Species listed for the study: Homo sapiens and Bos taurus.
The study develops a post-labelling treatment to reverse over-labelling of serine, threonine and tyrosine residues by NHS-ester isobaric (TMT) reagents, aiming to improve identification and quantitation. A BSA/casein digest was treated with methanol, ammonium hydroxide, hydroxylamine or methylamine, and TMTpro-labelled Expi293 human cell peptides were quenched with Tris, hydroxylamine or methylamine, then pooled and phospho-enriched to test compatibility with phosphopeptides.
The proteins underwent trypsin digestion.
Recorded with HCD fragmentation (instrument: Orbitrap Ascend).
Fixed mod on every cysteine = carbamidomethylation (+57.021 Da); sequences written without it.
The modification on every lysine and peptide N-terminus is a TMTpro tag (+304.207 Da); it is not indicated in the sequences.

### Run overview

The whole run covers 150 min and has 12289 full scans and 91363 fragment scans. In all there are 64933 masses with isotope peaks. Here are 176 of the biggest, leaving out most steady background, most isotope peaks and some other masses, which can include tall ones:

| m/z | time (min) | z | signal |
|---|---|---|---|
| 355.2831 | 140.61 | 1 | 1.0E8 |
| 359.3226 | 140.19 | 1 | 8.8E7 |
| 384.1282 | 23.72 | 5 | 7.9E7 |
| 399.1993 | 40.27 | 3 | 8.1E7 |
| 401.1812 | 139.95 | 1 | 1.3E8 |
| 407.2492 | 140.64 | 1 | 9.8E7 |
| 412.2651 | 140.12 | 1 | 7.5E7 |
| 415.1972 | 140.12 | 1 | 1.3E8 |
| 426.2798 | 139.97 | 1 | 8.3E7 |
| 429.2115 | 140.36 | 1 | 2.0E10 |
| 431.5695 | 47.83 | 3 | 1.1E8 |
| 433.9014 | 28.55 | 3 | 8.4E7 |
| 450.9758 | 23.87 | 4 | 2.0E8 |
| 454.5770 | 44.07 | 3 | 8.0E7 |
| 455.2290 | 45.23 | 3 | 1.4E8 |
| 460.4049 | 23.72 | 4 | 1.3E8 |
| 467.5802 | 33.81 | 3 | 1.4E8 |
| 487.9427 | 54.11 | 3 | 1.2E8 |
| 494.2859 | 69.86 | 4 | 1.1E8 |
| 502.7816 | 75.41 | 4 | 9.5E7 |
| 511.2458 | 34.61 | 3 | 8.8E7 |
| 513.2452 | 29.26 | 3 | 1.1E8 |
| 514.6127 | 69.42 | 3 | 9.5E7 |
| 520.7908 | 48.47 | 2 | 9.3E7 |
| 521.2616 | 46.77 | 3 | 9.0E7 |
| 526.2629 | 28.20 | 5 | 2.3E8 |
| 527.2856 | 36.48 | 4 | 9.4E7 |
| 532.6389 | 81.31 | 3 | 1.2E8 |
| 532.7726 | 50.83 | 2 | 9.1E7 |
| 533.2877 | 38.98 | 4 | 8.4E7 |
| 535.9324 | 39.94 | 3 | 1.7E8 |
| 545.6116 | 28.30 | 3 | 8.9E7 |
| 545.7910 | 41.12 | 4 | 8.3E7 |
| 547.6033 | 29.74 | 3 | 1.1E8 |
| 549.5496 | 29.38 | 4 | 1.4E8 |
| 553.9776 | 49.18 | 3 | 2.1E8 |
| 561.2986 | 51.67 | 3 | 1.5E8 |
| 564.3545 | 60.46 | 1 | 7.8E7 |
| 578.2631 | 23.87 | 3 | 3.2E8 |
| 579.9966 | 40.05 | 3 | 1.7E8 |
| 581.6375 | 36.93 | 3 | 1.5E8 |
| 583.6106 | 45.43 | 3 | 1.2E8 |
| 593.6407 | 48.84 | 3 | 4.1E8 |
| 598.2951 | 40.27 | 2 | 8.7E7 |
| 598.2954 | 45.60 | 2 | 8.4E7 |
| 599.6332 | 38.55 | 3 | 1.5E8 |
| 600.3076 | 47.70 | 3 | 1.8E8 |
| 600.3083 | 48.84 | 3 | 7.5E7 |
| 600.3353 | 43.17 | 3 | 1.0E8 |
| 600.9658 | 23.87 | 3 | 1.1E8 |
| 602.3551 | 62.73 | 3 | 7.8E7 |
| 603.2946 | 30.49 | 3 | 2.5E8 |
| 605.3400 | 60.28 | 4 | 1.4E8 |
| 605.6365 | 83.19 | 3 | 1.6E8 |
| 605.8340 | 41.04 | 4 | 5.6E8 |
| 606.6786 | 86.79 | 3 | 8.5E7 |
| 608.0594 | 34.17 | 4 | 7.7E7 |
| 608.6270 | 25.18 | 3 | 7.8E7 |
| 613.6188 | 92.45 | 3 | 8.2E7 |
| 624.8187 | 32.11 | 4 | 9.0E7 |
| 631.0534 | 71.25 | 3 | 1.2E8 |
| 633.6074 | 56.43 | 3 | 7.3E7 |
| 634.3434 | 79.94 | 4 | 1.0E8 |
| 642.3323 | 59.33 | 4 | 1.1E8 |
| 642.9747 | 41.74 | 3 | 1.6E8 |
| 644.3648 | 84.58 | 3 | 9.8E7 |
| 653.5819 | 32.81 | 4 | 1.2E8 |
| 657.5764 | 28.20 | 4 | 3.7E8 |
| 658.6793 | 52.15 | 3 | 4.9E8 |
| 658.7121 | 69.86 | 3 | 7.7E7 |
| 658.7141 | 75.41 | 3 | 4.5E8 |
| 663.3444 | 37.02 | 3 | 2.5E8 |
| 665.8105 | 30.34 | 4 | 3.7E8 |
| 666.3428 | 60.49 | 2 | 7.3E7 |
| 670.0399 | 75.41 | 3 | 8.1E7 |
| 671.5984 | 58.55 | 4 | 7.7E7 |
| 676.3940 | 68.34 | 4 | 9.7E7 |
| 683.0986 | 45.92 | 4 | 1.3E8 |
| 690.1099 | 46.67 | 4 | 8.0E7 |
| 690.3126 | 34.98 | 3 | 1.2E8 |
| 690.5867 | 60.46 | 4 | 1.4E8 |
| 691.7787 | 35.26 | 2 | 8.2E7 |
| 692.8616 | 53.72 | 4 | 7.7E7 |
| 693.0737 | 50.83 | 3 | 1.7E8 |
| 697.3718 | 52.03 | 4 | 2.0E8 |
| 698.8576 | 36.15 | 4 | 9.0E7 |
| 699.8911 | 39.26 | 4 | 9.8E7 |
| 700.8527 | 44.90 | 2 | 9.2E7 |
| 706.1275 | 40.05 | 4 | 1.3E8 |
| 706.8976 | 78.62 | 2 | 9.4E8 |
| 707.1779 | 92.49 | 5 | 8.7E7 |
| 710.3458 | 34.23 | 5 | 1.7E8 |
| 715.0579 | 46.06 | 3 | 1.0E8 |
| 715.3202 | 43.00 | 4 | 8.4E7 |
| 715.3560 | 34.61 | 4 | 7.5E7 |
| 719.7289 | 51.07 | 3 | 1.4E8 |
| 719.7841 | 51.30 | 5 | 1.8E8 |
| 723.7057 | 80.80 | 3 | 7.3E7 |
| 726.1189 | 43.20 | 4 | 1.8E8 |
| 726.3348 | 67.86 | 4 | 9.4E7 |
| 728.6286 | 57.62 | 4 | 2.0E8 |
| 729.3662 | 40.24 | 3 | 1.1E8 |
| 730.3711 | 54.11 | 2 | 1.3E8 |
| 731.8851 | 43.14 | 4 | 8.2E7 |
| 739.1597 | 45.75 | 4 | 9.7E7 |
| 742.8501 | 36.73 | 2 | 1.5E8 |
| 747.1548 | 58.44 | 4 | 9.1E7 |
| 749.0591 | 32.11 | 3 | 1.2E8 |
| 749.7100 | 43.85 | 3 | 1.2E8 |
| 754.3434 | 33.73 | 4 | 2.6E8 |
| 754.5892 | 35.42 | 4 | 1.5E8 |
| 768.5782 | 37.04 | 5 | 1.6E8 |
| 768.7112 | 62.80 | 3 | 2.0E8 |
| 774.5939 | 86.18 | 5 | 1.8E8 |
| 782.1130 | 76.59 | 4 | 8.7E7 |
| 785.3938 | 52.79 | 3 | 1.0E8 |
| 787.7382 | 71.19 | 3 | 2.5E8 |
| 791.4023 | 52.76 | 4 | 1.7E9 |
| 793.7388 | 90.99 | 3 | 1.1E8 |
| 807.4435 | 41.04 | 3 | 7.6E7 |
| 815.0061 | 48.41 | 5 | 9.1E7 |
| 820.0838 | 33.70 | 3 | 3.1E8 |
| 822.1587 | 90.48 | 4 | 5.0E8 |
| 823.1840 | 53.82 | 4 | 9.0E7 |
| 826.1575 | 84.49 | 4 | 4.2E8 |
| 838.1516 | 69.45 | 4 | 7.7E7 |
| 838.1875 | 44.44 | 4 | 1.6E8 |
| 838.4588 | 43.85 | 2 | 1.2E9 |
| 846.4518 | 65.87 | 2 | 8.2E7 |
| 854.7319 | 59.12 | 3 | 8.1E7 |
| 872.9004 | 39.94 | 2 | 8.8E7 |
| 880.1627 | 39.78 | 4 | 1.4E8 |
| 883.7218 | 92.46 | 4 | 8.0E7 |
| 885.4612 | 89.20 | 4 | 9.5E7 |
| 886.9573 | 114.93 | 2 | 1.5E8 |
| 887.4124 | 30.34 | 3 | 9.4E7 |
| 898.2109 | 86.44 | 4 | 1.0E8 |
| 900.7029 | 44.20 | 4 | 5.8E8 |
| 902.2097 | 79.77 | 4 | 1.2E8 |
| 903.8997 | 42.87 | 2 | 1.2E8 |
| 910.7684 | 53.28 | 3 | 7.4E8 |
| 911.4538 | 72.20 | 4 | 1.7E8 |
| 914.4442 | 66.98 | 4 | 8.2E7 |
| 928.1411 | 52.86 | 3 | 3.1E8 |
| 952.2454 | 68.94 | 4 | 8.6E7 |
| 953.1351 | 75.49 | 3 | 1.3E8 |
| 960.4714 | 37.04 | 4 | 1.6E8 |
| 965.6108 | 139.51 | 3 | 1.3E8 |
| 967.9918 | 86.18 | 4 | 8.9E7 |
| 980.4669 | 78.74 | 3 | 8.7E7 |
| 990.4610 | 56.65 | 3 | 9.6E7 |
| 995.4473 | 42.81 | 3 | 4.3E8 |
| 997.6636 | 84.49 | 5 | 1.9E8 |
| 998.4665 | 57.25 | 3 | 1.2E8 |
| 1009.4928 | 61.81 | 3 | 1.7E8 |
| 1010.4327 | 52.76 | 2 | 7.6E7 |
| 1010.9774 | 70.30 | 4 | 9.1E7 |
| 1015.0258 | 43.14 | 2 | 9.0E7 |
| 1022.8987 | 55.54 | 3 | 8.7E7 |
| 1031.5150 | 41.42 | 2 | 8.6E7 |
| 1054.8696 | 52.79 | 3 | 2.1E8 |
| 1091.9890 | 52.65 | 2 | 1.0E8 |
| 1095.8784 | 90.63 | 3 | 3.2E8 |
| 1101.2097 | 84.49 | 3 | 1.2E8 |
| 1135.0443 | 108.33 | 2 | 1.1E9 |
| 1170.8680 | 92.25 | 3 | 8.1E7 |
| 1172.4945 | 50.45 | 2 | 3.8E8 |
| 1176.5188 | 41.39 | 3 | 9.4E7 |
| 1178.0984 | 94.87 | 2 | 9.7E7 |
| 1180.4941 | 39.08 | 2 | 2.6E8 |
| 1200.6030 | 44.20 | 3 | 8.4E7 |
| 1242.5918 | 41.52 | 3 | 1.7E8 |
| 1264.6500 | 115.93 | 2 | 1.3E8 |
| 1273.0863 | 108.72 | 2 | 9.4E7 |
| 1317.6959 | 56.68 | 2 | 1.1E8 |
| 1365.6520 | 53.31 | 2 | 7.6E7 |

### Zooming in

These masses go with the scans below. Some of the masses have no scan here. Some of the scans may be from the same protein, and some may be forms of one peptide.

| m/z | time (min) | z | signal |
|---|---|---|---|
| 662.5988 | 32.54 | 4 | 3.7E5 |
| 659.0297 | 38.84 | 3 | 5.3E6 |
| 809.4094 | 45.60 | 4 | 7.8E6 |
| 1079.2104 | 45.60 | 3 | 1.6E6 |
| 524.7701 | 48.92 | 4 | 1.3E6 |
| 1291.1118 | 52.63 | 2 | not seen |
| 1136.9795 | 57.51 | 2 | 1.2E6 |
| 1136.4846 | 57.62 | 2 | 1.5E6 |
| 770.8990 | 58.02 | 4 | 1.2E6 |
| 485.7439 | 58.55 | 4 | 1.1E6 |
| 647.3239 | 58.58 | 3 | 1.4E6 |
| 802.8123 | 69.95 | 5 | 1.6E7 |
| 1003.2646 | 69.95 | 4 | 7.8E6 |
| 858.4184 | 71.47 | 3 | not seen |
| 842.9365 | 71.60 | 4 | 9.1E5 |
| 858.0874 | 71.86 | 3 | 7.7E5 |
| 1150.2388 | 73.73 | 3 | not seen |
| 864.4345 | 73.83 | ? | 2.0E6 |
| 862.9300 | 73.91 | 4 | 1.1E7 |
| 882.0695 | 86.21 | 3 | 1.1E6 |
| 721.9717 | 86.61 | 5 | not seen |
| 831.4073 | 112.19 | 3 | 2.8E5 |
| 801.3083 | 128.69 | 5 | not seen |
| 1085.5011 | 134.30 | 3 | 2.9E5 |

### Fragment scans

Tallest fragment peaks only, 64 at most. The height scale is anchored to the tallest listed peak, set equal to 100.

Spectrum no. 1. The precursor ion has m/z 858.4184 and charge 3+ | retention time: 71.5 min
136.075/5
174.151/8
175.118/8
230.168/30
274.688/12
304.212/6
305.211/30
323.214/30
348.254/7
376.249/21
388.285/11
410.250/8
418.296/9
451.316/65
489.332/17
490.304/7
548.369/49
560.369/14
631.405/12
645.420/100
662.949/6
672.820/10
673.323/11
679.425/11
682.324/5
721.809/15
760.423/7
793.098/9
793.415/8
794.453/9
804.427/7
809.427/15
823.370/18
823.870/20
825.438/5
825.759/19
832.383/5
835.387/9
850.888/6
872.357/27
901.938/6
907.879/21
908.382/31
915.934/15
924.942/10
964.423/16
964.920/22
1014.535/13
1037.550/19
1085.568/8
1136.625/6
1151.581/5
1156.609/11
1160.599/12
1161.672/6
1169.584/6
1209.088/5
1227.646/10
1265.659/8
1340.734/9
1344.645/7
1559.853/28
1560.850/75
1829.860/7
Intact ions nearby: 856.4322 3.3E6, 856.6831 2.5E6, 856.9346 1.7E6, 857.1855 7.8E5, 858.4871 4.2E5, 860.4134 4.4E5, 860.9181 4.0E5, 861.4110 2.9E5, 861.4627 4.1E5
Peak labels:
  274.688 y2²⁺
  305.211 whole tag
  323.214 y3²⁺
  451.316 y1
  548.369 y2
  645.420 y3
  672.820 b10-H3PO4²⁺
  673.323 b10-H3PO4²⁺ iso1
  721.809 b10²⁺
  823.370 b12-H3PO4²⁺
  823.870 b12-H3PO4²⁺ iso1
  872.357 b12²⁺
  907.879 b13²⁺
  908.382 b13²⁺ iso1
  964.423 b14²⁺
  964.920 b14²⁺ iso1
  1344.645 b10-H3PO4
  1829.860 b14-H3PO4
Match: ERS[Phospho]GGEQAQDWDALPPK isolated at M+1 (0.85) or something else (0.15)
From: Ribosomal RNA small subunit methyltransferase NEP1 (EMG1, Q92979)

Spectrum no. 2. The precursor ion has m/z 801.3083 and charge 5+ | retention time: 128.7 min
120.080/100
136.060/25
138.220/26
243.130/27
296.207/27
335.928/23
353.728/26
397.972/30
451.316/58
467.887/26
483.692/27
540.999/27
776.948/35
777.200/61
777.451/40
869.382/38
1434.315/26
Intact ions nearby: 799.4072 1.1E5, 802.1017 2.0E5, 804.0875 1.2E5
Peak labels: no ion series assigned
Match: unknown

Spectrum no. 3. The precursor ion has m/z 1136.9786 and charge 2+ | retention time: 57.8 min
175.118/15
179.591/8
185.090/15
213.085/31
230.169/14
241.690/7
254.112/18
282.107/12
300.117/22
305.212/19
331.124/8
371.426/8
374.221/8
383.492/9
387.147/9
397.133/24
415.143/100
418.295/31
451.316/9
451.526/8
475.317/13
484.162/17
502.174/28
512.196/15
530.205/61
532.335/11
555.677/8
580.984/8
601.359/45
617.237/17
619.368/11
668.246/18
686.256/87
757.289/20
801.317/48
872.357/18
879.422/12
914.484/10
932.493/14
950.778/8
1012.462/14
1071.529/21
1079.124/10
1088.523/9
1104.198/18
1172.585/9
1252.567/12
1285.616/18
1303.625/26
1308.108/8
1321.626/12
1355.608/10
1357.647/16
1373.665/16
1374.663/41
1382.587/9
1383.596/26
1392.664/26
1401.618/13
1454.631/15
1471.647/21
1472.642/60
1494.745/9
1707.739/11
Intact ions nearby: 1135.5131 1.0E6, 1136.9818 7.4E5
Peak labels:
  185.090 internal SP
  213.085 y2-H2O
  300.117 y3-H2O
  305.212 whole tag
  387.147 internal SSPD
  415.143 y4-H2O
  418.295 b1
  475.317 b2
  512.196 y5-H2O
  530.205 y5
  532.335 b3
  601.359 b4-H2O
  617.237 y6
  619.368 b4
  686.256 y7-H2O
  801.317 y8
  872.357 y9
  879.422 b6-H2O
  914.484 b7-H3PO4
  1012.462 b7
  1172.585 b10-H3PO4
  1303.625 b11-H3PO4
  1374.663 b12-H3PO4
  1383.596 b11-H2O
  1454.631 b12-H2O
  1472.642 b12
Match: LGGSPT[Phospho]N[Deamidated]GNSMAPSSPDSDP (0.90)
From: Diphosphoinositol polyphosphate phosphohydrolase 3-alpha (NUDT10, Q8NFP7) (or a close relative)

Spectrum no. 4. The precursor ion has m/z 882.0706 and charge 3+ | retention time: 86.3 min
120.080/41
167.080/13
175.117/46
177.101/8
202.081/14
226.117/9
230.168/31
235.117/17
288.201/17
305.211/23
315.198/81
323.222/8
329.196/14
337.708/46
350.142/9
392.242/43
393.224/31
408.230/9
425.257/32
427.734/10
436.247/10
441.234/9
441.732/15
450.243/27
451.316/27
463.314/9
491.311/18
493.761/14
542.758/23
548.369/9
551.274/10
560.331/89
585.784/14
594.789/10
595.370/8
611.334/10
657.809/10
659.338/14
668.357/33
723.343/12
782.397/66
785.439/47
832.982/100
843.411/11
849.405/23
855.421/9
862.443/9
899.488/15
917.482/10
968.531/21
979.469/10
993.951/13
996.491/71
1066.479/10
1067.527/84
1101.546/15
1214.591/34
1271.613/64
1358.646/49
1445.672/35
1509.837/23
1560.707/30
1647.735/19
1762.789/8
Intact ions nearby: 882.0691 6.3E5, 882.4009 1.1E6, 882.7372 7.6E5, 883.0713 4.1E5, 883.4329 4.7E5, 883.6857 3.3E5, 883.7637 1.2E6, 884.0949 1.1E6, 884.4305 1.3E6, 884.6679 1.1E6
Peak labels:
  120.080 imm. F
  175.117 y1
  202.081 internal NS
  226.117 internal PQ
  288.201 y2
  305.211 whole tag
  392.242 b1
  408.230 y3-NH3
  425.257 y3
  441.234 y7²⁺
  463.314 a2
  491.311 b2
  560.331 b3-H3PO4
  611.334 y4
  668.357 y5
  723.343 y13²⁺
  782.397 y6
  785.439 b5-H3PO4
  849.405 p-H3PO4³⁺
  899.488 b6-H3PO4
  979.469 y8-NH3
  993.951 y18²⁺
  996.491 y8
  1066.479 b7-H2O
  1067.527 y9
  1101.546 b8-H3PO4
  1214.591 y10
  1271.613 y11
  1358.646 y12
  1445.672 y13
  1560.707 y14
  1647.735 y15
Match: SVS[Phospho]PQNSDSSGFADVNGWHLR (0.99)
From: DnaJ homolog subfamily C member 12 (DNAJC12, Q9UKB3)

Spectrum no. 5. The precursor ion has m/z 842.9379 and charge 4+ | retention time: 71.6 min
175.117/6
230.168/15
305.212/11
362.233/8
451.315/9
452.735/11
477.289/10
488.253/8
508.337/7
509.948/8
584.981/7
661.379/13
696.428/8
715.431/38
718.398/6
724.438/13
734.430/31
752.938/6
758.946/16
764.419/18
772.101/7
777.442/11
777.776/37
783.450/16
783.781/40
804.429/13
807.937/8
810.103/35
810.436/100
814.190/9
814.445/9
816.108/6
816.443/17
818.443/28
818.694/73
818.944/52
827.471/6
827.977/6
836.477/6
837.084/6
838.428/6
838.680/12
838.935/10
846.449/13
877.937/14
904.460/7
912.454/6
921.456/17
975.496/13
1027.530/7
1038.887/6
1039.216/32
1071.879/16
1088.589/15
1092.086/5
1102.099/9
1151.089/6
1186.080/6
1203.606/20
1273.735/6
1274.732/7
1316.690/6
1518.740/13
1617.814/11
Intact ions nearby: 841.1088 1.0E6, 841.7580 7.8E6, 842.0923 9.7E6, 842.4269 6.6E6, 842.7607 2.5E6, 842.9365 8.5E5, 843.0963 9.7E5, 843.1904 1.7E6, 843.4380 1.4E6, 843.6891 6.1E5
Peak labels:
  305.212 whole tag
  362.233 b1
  451.315 y1
  508.337 y2
  509.948 y8³⁺
  661.379 b4
  715.431 y8-H3PO4²⁺
  718.398 b5
  734.430 y4
  758.946 y9-H3PO4²⁺
  764.419 y8²⁺
  807.937 y9²⁺
  818.443 p-H3PO4⁴⁺
  818.694 p-H3PO4⁴⁺ iso1
  818.944 p-H3PO4⁴⁺ iso2
  827.471 y10-H3PO4²⁺
  827.977 y10-H3PO4²⁺ iso1
  838.428 p-H2O⁴⁺
  838.680 p-NH3⁴⁺
  838.935 p-NH3⁴⁺ iso1
  877.937 b15²⁺
  904.460 b7
  912.454 b16-H2O²⁺
  921.456 b16²⁺
  975.496 b8
  1088.589 b9
  1092.086 y15-H3PO4²⁺
  1203.606 b10
  1316.690 b11
  1518.740 b13
  1617.814 b14
Match: GPTTGEGALDLSDVHSPPKS[Phospho]PEGK (0.98)
From: Centrosomal protein 43 (CEP43, O95684)

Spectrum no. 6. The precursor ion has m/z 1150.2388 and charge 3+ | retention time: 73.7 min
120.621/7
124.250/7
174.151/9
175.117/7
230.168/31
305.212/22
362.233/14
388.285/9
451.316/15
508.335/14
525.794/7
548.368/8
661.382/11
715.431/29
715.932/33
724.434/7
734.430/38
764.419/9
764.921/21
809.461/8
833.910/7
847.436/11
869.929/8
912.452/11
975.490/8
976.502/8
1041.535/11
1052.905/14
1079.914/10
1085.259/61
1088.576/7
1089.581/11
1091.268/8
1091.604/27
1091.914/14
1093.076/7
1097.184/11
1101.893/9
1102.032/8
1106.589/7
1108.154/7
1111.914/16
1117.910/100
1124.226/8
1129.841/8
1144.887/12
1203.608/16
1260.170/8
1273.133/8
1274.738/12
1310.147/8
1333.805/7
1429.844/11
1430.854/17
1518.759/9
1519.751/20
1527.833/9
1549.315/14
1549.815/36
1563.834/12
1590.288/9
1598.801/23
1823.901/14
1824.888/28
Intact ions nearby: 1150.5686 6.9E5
Compared with scan 5, this peptide measures about 79.97 Da heavier. Shared peaks include scan 5's b8, b9, b10, b13, y1, y2, y4 and y8²⁺.
Peak labels:
  305.212 whole tag
  362.233 b1
  451.316 y1
  508.335 y2
  661.382 b4
  715.431 y8-H3PO4²⁺
  715.932 y8-H3PO4²⁺ iso1
  734.430 y4
  764.419 y8²⁺
  847.436 b6
  912.452 b16-H3PO4²⁺
  975.490 b8
  976.502 b8 iso1
  1088.576 b9
  1203.608 b10
  1273.133 y17²⁺
  1429.844 y8-H3PO4
  1430.854 y8-H3PO4 iso1
  1518.759 b13
  1527.833 y8
  1823.901 b16-H3PO4
Match: GPTTGEGALDLSDVHS[Phospho]PPKS[Phospho]PEGK (0.98)
From: Centrosomal protein 43 (CEP43, O95684)

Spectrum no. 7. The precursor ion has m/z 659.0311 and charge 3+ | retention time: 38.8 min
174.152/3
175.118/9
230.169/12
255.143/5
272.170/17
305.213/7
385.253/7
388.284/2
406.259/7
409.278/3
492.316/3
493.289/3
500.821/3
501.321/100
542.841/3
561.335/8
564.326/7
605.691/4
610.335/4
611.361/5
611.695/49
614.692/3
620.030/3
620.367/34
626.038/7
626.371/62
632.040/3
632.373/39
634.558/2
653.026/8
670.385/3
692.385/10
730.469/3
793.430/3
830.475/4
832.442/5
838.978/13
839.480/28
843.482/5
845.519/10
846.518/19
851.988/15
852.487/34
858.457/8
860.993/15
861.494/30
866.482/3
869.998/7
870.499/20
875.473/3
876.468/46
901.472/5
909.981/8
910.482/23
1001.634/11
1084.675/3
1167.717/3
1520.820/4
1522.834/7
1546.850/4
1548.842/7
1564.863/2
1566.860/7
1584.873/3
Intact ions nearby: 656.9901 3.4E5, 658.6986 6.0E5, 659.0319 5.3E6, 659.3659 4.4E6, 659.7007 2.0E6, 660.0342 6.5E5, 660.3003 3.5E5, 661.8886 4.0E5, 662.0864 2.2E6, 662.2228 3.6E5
Peak labels:
  175.118 y1
  255.143 y2-NH3
  272.170 y2
  305.213 whole tag
  385.253 y3
  406.259 b1
  409.278 y4²⁺
  492.316 y6-H2O²⁺
  493.289 b2
  501.321 y6²⁺
  542.841 y7-H3PO4²⁺
  564.326 b3
  626.371 p-H3PO4³⁺
  653.026 p-H2O³⁺
  692.385 b4
  730.469 internal PSKI
  793.430 b5
  876.468 b6-H3PO4
  1001.634 y6
  1084.675 y7-H3PO4
Match: TSAQTT[Phospho]PSKIPR (0.99)
From: Centrosomal protein 43 (CEP43, O95684)

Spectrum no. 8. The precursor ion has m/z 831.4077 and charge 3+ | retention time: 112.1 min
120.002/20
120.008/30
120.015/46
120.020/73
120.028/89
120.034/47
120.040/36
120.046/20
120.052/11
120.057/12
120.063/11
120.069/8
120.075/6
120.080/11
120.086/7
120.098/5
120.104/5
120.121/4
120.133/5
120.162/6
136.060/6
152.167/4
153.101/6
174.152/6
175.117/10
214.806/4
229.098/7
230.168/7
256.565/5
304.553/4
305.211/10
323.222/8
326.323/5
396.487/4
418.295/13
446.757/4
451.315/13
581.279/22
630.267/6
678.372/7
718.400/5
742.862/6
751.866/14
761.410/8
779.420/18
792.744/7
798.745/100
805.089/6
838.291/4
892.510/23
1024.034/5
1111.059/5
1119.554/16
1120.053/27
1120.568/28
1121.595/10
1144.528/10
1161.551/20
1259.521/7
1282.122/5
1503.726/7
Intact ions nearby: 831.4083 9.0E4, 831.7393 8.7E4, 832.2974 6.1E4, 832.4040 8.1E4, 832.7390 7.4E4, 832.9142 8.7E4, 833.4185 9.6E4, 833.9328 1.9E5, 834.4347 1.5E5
Peak labels:
  175.117 y1
  305.211 whole tag
  418.295 b1
  581.279 y12-H3PO4²⁺
  630.267 y12²⁺
  678.372 b3
  751.866 y15-H3PO4²⁺
  761.410 b4-H2O
  779.420 b4
  798.745 p-H3PO4³⁺
  892.510 b5
  1161.551 y12-H3PO4
  1259.521 y12
Match: LMETIPMIPSASTS[Phospho]RGSSSR (0.15) or LMETIPMIPSAS[Phospho]TSRGSSSR (0.15) or LMETIPMIPSASTSRGS[Phospho]SSR (0.15) or LMETIPMIPSASTSRGSS[Phospho]SR (0.15) or something else (0.40)
From: Protein shisa-2 homolog (SHISA2, Q6UWI4), if the peptide is right

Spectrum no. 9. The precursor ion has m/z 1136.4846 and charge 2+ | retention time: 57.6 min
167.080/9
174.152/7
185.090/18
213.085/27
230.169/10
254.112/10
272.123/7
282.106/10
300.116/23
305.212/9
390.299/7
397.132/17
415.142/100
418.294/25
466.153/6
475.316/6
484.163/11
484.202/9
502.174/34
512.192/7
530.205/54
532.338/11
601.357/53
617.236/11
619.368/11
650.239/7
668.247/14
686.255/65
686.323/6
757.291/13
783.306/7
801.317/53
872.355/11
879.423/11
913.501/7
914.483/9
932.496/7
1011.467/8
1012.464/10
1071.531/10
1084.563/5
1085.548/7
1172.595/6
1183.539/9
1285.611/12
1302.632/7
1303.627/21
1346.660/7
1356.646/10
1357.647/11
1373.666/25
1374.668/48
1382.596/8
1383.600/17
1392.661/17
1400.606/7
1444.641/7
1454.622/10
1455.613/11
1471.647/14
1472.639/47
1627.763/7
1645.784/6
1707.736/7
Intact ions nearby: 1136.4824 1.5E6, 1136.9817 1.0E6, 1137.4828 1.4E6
Against scan 3, this peptide measures about 0.99 Da lighter. Shared peaks include that scan's b1, b2, b3, y5, y6, y8 and y9. Moved by the same mass: scan 3's b7 to 1011.467, b12 to 1471.647.
Peak labels:
  167.080 internal PS-H2O
  185.090 internal PS
  213.085 y2-H2O
  254.112 internal PSS-H2O
  272.123 internal PSS
  300.116 y3-H2O
  305.212 whole tag
  390.299 a1
  415.142 y4-H2O
  418.294 b1
  475.316 b2
  484.202 internal PSSPD
  512.192 y5-H2O
  530.205 y5
  532.338 b3
  601.357 b4-H3PO4
  617.236 y6
  686.255 y7-H2O
  783.306 y8-H2O
  801.317 y8
  872.355 y9
  879.423 b6-H2O
  913.501 b7-H3PO4
  1011.467 b7
  1012.464 b7 iso1
  1084.563 b9-H3PO4
  1302.632 b11-H3PO4
  1373.666 b12-H3PO4
  1382.596 b11-H2O
  1400.606 b11
  1454.622 b12-NH3
  1471.647 b12
Match: LGGS[Phospho]PTNGNSMAPSSPDSDP (0.70) or LGGSPT[Phospho]NGNSMAPSSPDSDP (0.20) or LGGSPTNGNS[Phospho]MAPSSPDSDP (0.05)
From: Diphosphoinositol polyphosphate phosphohydrolase 3-alpha (NUDT10, Q8NFP7) (or a close relative)

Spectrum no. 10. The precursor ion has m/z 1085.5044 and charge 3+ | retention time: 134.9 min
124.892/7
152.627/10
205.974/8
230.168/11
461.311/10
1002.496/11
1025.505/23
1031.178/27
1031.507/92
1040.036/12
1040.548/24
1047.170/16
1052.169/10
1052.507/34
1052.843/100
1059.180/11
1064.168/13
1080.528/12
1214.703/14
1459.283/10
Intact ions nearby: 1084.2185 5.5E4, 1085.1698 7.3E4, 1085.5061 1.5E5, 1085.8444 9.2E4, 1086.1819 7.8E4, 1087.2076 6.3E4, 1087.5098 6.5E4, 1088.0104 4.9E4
Peak labels: no ion series assigned
Match: unassigned

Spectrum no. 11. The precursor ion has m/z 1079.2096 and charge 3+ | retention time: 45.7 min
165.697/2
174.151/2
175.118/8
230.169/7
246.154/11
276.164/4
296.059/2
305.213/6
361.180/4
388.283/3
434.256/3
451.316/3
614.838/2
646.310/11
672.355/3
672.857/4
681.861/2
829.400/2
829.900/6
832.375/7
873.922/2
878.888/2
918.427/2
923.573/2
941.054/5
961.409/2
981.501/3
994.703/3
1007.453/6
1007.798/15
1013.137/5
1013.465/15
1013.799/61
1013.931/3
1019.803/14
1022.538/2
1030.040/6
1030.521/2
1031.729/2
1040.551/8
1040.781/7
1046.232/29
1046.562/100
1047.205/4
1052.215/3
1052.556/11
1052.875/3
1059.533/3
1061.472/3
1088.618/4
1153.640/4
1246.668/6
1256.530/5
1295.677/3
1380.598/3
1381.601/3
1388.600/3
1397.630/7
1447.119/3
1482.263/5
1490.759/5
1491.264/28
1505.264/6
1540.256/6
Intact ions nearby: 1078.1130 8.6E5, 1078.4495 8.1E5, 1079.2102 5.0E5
Peak labels:
  175.118 y1
  276.164 y2
  305.213 whole tag
  434.256 b1
  646.310 y6
  832.375 y8
  923.573 b3
  941.054 b9²⁺
  961.409 y9
  1088.618 b12-H3PO4²⁺
  1256.530 y12-H3PO4
Match: EGKPEIEGKPES[Phospho]EGEPGSETR isolated at M+1 (0.90)
From: Transcription elongation factor A protein-like 4 (TCEAL4, Q96EI5)

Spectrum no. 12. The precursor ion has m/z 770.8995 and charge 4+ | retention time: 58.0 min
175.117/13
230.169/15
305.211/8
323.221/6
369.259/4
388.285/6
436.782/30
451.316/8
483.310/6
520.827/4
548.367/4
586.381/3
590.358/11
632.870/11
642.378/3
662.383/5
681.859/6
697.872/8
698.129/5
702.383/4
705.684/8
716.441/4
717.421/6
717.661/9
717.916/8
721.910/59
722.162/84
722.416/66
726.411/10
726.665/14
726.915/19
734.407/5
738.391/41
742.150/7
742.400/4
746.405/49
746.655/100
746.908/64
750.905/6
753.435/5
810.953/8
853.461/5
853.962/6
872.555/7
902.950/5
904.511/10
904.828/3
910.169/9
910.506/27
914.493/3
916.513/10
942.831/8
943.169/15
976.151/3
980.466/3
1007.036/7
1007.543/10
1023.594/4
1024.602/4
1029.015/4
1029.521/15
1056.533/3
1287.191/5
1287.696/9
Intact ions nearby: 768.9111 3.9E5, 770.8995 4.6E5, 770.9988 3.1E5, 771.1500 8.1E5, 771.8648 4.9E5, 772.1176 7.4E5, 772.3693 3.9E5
Peak labels:
  175.117 y1
  305.211 whole tag
  369.259 b1²⁺
  436.782 y5²⁺
  483.310 b3²⁺
  520.827 y7-H3PO4²⁺
  590.358 b5²⁺
  632.870 y9-H3PO4²⁺
  662.383 b7²⁺
  681.859 y9²⁺
  746.405 p-H3PO4⁴⁺
  746.655 p-H3PO4⁴⁺ iso1
  746.908 p-H3PO4⁴⁺ iso2
  753.435 b9-H3PO4²⁺
  810.953 b10-H3PO4²⁺
  872.555 y5
Match: KVEVDGSLS[Phospho]DSHVS[Phospho]PPAKR (0.80) or KVEVDGS[Phospho]LSDSHVS[Phospho]PPAKR (0.15)
From: ATPase family AAA domain-containing protein 2B (ATAD2B, Q9ULI0)

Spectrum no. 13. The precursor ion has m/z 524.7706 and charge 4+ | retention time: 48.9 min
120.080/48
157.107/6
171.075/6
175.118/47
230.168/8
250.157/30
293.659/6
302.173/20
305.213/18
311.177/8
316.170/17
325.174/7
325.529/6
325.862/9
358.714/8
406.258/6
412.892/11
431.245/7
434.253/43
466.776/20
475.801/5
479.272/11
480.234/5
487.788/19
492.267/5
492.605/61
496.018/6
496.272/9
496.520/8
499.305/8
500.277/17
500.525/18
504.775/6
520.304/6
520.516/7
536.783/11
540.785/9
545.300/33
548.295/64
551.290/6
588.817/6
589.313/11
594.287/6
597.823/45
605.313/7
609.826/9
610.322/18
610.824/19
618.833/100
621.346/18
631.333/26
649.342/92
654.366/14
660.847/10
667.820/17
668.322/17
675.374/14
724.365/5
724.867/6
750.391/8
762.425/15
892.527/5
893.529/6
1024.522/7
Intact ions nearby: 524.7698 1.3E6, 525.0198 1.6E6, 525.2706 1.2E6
Peak labels:
  120.080 imm. F
  157.107 y1-H2O
  175.118 y1
  250.157 y4²⁺
  305.213 whole tag
  406.258 a1
  431.245 y7-H3PO4²⁺
  434.253 b1
  480.234 y7²⁺
  487.788 y8-H3PO4²⁺
  499.305 y4
  500.277 p-H3PO4⁴⁺
  500.525 p-H3PO4⁴⁺ iso1
  520.304 a2
  520.516 p-NH3⁴⁺
  545.300 y9-H3PO4²⁺
  548.295 b2
  594.287 y9²⁺
  618.833 y10-H3PO4²⁺
  621.346 a3
  631.333 b3-H2O
  649.342 b3
  667.820 y10²⁺
  668.322 y10²⁺ iso1
  675.374 y11-H3PO4²⁺
  724.365 y11²⁺
  724.867 y11²⁺ iso1
  750.391 b10-H3PO4²⁺
  762.425 b4
  1024.522 b6
Match: ENTLFDIHRS[Phospho]PARR (0.99)
From: ATPase family AAA domain-containing protein 2B (ATAD2B, Q9ULI0)

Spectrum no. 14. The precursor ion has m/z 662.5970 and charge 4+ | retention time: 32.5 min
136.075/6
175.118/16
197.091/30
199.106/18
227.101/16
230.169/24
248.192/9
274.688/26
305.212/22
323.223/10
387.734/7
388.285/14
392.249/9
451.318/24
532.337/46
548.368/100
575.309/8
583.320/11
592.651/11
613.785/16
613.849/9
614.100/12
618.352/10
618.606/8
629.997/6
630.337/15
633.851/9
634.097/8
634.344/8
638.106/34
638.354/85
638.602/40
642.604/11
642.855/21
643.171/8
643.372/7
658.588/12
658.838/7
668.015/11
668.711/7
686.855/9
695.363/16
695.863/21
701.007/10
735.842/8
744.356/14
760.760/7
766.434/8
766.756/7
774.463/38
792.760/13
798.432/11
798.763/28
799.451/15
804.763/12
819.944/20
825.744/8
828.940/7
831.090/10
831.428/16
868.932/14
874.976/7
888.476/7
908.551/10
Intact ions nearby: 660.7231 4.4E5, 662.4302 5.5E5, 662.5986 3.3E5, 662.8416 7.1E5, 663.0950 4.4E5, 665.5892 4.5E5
Peak labels:
  274.688 y2²⁺
  305.212 whole tag
  387.734 y4²⁺
  451.318 y1
  548.368 y2
  575.309 b3-H3PO4
  638.106 p-H3PO4⁴⁺
  638.354 p-H3PO4⁴⁺ iso1
  638.602 p-H3PO4⁴⁺ iso2
  774.463 y4
  819.944 b11-H3PO4²⁺
  868.932 b11²⁺
  888.476 b12-H3PO4²⁺
Match: NS[Phospho]SIKSSSGAEHPEPK (0.35) or NSS[Phospho]IKSSSGAEHPEPK (0.25) or NSSIKSS[Phospho]SGAEHPEPK (0.10) or NSSIKSSS[Phospho]GAEHPEPK (0.10) or something else (0.20)
From: Ras-associated and pleckstrin homology domains-containing protein 1 (RAPH1, Q70E73), if the peptide is right

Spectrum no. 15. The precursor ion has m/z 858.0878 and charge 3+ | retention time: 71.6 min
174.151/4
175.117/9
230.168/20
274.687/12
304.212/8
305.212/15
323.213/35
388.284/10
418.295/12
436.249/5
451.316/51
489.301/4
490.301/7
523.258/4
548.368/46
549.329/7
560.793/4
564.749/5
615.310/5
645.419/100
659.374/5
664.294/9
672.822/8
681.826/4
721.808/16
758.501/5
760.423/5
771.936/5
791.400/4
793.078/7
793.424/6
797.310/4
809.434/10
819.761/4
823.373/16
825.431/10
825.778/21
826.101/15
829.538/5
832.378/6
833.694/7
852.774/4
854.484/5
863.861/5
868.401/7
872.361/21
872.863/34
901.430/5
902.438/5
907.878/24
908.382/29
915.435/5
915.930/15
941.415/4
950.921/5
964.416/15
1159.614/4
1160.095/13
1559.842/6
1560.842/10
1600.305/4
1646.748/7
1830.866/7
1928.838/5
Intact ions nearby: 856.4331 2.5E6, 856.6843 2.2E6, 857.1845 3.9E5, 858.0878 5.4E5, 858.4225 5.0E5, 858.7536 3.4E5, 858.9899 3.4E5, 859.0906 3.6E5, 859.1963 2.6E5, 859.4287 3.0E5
Peak labels:
  274.687 y2²⁺
  305.212 whole tag
  323.213 y3²⁺
  451.316 y1
  548.368 y2
  564.749 b7²⁺
  615.310 b9-H3PO4²⁺
  645.419 y3
  659.374 b3-H3PO4
  664.294 b9²⁺
  672.822 b10-H3PO4²⁺
  721.808 b10²⁺
  758.501 y4
  823.373 b12-H3PO4²⁺
  825.431 p-H3PO4³⁺
  829.538 y5
  872.361 b12²⁺
  872.863 b12²⁺ iso1
  907.878 b13²⁺
  908.382 b13²⁺ iso1
  915.435 b14-H3PO4²⁺
  964.416 b14²⁺
Match: ERS[Phospho]GGEQAQDWDALPPK (0.99)
From: Ribosomal RNA small subunit methyltransferase NEP1 (EMG1, Q92979)

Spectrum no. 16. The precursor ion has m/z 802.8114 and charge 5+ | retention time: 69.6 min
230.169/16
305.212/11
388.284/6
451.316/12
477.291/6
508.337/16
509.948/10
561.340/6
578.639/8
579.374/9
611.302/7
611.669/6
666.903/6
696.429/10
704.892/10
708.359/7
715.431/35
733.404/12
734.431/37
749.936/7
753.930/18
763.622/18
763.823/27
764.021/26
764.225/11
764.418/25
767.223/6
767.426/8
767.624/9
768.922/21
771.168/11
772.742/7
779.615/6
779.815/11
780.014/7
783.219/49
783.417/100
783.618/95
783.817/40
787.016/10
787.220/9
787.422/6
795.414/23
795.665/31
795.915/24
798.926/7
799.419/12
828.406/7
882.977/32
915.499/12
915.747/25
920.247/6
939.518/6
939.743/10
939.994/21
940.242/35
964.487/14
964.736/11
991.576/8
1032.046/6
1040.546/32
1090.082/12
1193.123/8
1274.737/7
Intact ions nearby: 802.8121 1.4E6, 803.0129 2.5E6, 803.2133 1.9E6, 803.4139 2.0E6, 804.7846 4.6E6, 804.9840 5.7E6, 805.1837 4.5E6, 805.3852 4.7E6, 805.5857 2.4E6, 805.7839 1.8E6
Relative to scan 6, the neutral mass is about 561.33 Da heavier. Shared peaks include scan 6's y1, y2, y4 and y8²⁺.
Peak labels:
  305.212 whole tag
  451.316 y1
  508.337 y2
  509.948 y8³⁺
  561.340 b5²⁺
  611.302 y10³⁺
  666.903 y7-H3PO4²⁺
  704.892 b8²⁺
  715.431 y8-H3PO4²⁺
  733.404 b9²⁺
  734.431 y4
  764.418 y8²⁺
  768.922 b10²⁺
  772.742 b17³⁺
  783.219 p-H3PO4⁵⁺
  783.417 p-H3PO4⁵⁺ iso1
  783.618 p-H3PO4⁵⁺ iso2
  783.817 p-H3PO4⁵⁺ iso3
  798.926 y9-H3PO4²⁺
  828.406 b18³⁺
  882.977 b12²⁺
  939.518 b13²⁺
  1040.546 b15²⁺
  1090.082 b16²⁺
  1193.123 b18-H3PO4²⁺
Match: EKGPTTGEGALDLSDVHS[Phospho]PPKS[Phospho]PEGK (0.99)
From: Centrosomal protein 43 (CEP43, O95684)

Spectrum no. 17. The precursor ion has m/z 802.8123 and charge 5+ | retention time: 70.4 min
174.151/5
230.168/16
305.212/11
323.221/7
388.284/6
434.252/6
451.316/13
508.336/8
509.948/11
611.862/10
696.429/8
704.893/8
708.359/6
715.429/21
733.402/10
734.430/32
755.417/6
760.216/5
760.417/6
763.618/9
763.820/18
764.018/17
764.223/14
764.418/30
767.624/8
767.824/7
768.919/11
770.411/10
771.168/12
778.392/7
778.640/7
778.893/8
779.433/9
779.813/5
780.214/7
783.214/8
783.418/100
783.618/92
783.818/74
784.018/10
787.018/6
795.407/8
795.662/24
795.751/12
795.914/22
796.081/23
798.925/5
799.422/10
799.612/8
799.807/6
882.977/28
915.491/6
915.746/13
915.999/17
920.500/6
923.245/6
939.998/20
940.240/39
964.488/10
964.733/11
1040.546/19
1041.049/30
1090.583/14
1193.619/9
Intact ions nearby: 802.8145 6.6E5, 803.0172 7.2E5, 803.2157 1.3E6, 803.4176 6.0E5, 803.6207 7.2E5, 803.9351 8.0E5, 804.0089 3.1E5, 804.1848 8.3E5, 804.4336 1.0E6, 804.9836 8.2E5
The same precursor as scan 16. Shared peaks include that scan's b10²⁺, b12²⁺, b15²⁺, y1, y2, y4, y8²⁺ and y8³⁺.
Peak labels:
  305.212 whole tag
  434.252 b1
  451.316 y1
  508.336 y2
  509.948 y8³⁺
  611.862 b6²⁺
  704.893 b8²⁺
  715.429 y8-H3PO4²⁺
  733.402 b9²⁺
  734.430 y4
  755.417 y8-H2O²⁺
  764.418 y8²⁺
  768.919 b10²⁺
  783.214 p-H3PO4⁵⁺
  798.925 y9-H3PO4²⁺
  882.977 b12²⁺
  1040.546 b15²⁺
  1041.049 b15²⁺ iso1
Match: EKGPTTGEGALDLSDVHS[Phospho]PPKS[Phospho]PEGK (0.90)
From: Centrosomal protein 43 (CEP43, O95684)

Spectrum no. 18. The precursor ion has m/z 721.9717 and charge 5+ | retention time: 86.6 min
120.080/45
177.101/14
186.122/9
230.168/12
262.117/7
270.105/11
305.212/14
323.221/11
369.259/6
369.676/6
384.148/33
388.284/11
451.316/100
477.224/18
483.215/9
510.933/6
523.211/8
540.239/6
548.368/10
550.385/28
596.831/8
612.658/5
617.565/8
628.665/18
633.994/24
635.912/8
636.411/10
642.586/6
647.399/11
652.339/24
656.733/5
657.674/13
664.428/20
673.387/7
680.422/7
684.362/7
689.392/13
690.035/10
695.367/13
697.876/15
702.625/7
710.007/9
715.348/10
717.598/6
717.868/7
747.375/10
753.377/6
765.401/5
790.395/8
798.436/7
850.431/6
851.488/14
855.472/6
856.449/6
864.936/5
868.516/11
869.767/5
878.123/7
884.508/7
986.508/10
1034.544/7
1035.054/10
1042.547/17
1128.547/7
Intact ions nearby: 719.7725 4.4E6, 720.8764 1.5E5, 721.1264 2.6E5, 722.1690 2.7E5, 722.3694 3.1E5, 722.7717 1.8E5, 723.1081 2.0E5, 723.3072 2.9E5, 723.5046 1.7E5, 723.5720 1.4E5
Peak labels: no ion series assigned
Match: unassigned

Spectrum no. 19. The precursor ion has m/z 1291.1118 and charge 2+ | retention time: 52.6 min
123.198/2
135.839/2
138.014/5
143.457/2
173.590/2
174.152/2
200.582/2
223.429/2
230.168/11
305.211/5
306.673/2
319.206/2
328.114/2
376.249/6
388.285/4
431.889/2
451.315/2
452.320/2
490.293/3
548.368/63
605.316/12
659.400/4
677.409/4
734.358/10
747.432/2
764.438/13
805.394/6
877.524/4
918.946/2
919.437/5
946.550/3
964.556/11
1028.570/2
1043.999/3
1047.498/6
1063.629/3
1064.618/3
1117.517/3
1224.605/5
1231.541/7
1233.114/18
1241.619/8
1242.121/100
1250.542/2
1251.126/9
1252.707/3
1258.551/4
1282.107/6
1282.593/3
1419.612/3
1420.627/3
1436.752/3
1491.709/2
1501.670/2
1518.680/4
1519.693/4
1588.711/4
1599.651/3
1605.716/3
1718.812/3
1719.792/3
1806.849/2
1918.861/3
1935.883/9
Peak labels:
  305.211 whole tag
  376.249 b1
  451.315 y1
  490.293 b2
  548.368 y2
  605.316 b3
  659.400 y3-H2O
  677.409 y3
  734.358 b4
  764.438 y4
  805.394 b5
  877.524 y5
  919.437 b6
  946.550 y6-H2O
  964.556 y6
  1047.498 b7
  1063.629 y7
  1231.541 b9-H3PO4
  1241.619 p-H3PO4²⁺
  1242.121 p-H3PO4²⁺ iso1
  1282.107 p-NH3²⁺
  1419.612 b11-H3PO4
  1420.627 b11-H3PO4 iso1
  1518.680 b12-H3PO4
  1519.693 b12-H3PO4 iso1
  1599.651 b12-NH3
  1605.716 b13-H3PO4
  1718.812 b14-H3PO4
Match: ANDEANQS[Phospho]DTSVSLSEPK isolated at M+1 (0.65) or ANDEANQSDTS[Phospho]VSLSEPK isolated at M+1 (0.25) or ANDEANQSDT[Phospho]SVSLSEPK isolated at M+1 (0.10)
From: Centrosomal protein 43 (CEP43, O95684)

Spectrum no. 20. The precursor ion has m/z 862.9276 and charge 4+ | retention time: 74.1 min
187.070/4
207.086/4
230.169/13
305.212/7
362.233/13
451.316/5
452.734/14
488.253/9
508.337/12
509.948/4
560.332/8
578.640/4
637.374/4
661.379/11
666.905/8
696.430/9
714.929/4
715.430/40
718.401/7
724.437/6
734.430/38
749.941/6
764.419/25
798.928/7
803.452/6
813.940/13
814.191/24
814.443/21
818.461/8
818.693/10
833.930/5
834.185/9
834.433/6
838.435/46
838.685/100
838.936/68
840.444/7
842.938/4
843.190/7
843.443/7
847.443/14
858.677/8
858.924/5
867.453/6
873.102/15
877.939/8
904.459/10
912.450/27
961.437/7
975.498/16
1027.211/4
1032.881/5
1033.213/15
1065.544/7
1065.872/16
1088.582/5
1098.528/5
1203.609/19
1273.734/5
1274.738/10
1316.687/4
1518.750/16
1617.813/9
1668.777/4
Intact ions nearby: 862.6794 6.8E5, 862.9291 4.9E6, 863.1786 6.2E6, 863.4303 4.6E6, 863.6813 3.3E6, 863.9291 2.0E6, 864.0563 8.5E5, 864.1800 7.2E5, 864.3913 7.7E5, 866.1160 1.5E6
The same neutral mass as scan 6, at another charge and at about the same time. Shared peaks include scan 6's b8, b9, b10, b13, y1, y2, y4 and y8²⁺.
Peak labels:
  187.070 internal GE
  305.212 whole tag
  362.233 b1
  451.316 y1
  508.337 y2
  509.948 y8³⁺
  560.332 b3
  637.374 y3
  661.379 b4
  666.905 y7-H3PO4²⁺
  715.430 y8-H3PO4²⁺
  718.401 b5
  734.430 y4
  764.419 y8²⁺
  798.928 y9-H3PO4²⁺
  803.452 y5-H3PO4
  838.435 p-H3PO4⁴⁺
  838.685 p-H3PO4⁴⁺ iso1
  838.936 p-H3PO4⁴⁺ iso2
  847.443 b6
  858.677 p-NH3⁴⁺
  858.924 p-NH3⁴⁺ iso1
  867.453 y10-H3PO4²⁺
  877.939 b15²⁺
  904.459 b7
  912.450 b16-H3PO4²⁺
  961.437 b16²⁺
  975.498 b8
  1088.582 b9
  1203.609 b10
  1316.687 b11
  1518.750 b13
  1617.813 b14
Match: GPTTGEGALDLSDVHS[Phospho]PPKS[Phospho]PEGK (0.99)
From: Centrosomal protein 43 (CEP43, O95684)

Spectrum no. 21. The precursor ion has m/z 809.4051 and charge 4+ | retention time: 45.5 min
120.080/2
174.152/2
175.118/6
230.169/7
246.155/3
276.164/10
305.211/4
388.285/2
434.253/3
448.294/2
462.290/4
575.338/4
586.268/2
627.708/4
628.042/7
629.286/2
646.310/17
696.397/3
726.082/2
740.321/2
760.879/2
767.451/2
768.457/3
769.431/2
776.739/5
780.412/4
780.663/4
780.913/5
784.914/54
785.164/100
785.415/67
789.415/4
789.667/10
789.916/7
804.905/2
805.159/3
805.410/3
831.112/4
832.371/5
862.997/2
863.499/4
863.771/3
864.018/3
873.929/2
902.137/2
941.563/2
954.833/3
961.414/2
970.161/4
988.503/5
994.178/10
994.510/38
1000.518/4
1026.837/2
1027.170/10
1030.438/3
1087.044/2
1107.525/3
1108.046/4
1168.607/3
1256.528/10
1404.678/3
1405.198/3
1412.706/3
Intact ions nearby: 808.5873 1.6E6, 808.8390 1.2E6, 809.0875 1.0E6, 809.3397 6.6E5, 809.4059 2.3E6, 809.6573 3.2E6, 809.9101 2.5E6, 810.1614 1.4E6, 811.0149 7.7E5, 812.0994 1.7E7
Peak labels:
  175.118 y1
  276.164 y2
  305.211 whole tag
  434.253 b1
  462.290 b3²⁺
  575.338 b5²⁺
  627.708 b9³⁺
  628.042 b9³⁺ iso1
  629.286 y6-NH3
  646.310 y6
  696.397 b7²⁺
  784.914 p-H3PO4⁴⁺
  785.164 p-H3PO4⁴⁺ iso1
  785.415 p-H3PO4⁴⁺ iso2
  804.905 p-H2O⁴⁺
  805.159 p-NH3⁴⁺
  805.410 p-NH3⁴⁺ iso1
  832.371 y8
  863.771 b15³⁺
  961.414 y9
  1030.438 y10-H3PO4
  1256.528 y12-H3PO4
Match: EGKPEIEGKPES[Phospho]EGEPGSETR (0.99)
From: Transcription elongation factor A protein-like 4 (TCEAL4, Q96EI5)

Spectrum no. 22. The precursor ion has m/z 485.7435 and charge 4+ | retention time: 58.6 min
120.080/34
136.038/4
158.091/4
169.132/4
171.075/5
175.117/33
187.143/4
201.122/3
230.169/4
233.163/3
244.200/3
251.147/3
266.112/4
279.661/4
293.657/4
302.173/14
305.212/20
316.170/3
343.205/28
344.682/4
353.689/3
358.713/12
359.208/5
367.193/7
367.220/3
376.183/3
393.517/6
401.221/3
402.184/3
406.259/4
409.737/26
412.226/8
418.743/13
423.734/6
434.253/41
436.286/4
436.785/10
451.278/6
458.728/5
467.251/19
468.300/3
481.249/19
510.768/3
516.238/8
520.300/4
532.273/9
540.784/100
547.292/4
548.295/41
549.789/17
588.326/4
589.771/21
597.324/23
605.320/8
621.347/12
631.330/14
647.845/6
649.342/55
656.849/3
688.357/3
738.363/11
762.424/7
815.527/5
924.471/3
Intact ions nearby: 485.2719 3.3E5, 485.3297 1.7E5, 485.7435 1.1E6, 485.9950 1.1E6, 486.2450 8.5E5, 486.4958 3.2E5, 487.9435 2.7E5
Compared with scan 13, this peptide measures about 156.11 Da lighter. Recurring here: that scan's b1, b2, b3, b4 and y1. Moved by the same mass, divided by the ion's charge: scan 13's y4 to 343.205 (y3 here), y7²⁺ to 402.184 (y6²⁺ here), y9²⁺ to 516.238 (y8²⁺ here), y10²⁺ to 589.771 (y9²⁺ here).
Peak labels:
  120.080 imm. F
  158.091 y1-NH3
  175.117 y1
  251.147 internal IH
  305.212 whole tag
  343.205 y3
  376.183 internal LFD
  393.517 y9³⁺
  402.184 y6²⁺
  406.259 a1
  409.737 y7-H3PO4²⁺
  412.226 y4-H3PO4
  434.253 b1
  458.728 y7²⁺
  467.251 y8-H3PO4²⁺
  516.238 y8²⁺
  520.300 a2
  540.784 y9-H3PO4²⁺
  548.295 b2
  589.771 y9²⁺
  597.324 y10-H3PO4²⁺
  621.347 a3
  631.330 b3-H2O
  647.845 y11-H3PO4²⁺
  649.342 b3
  762.424 b4
Match: ENTLFDIHRS[Phospho]PAR (0.99)
From: ATPase family AAA domain-containing protein 2B (ATAD2B, Q9ULI0)

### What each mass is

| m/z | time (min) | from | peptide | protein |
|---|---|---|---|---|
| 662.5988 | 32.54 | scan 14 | NS[Phospho]SIKSSSGAEHPEPK (only a guess) | RAPH1, if the peptide is right |
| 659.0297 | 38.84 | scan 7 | TSAQTT[Phospho]PSKIPR | CEP43 |
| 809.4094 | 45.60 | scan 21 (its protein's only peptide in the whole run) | EGKPEIEGKPES[Phospho]EGEPGSETR | TCEAL4 (rests on one peptide) |
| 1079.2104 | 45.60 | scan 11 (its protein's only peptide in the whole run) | EGKPEIEGKPES[Phospho]EGEPGSETR isolated at M+1 | TCEAL4 (rests on one peptide) |
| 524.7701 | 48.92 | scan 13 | ENTLFDIHRS[Phospho]PARR | ATAD2B |
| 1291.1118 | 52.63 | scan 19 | ANDEANQS[Phospho]DTSVSLSEPK isolated at M+1 (site uncertain) | CEP43 |
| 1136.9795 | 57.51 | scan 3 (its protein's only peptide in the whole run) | LGGSPT[Phospho]N[Deamidated]GNSMAPSSPDSDP | NUDT10 (or a close relative) (rests on one peptide) |
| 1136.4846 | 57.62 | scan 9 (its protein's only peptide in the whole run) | LGGS[Phospho]PTNGNSMAPSSPDSDP (site uncertain) | NUDT10 (or a close relative) (rests on one peptide) |
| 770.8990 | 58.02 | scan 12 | KVEVDGSLS[Phospho]DSHVS[Phospho]PPAKR (site uncertain) | ATAD2B |
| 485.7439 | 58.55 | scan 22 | ENTLFDIHRS[Phospho]PAR | ATAD2B |
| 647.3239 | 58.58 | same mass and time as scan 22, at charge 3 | ENTLFDIHRS[Phospho]PAR | ATAD2B |
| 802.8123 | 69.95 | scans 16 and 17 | EKGPTTGEGALDLSDVHS[Phospho]PPKS[Phospho]PEGK | CEP43 |
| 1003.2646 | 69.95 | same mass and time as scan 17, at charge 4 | EKGPTTGEGALDLSDVHS[Phospho]PPKS[Phospho]PEGK | CEP43 |
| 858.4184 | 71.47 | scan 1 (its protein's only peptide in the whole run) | ERS[Phospho]GGEQAQDWDALPPK isolated at M+1 | EMG1 (rests on one peptide) |
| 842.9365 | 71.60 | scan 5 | GPTTGEGALDLSDVHSPPKS[Phospho]PEGK | CEP43 |
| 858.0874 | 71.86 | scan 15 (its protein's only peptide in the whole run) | ERS[Phospho]GGEQAQDWDALPPK | EMG1 (rests on one peptide) |
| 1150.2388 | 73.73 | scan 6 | GPTTGEGALDLSDVHS[Phospho]PPKS[Phospho]PEGK | CEP43 |
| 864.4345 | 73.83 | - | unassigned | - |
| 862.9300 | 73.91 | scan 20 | GPTTGEGALDLSDVHS[Phospho]PPKS[Phospho]PEGK | CEP43 |
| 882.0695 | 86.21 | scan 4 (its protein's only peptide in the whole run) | SVS[Phospho]PQNSDSSGFADVNGWHLR | DNAJC12 (rests on one peptide) |
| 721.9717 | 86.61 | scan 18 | unassigned | - |
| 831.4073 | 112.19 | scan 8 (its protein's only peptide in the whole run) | LMETIPMIPSASTS[Phospho]RGSSSR (only a guess) | SHISA2, if the peptide is right (rests on one peptide) |
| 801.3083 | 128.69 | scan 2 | unassigned | - |
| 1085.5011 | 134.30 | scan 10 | unassigned | - |

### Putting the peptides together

- Scans 5, 6, 7, 16, 17, 19 and 20: 4 peptides of Centrosomal protein 43 (CEP43, O95684). These scans cover residues 139-176 and 195-212 of its 399 residues.
- Scans 12, 13 and 22: 3 peptides of ATPase family AAA domain-containing protein 2B (ATAD2B, Q9ULI0). These scans cover residues 73-91 and 309-322 of its 1458 residues.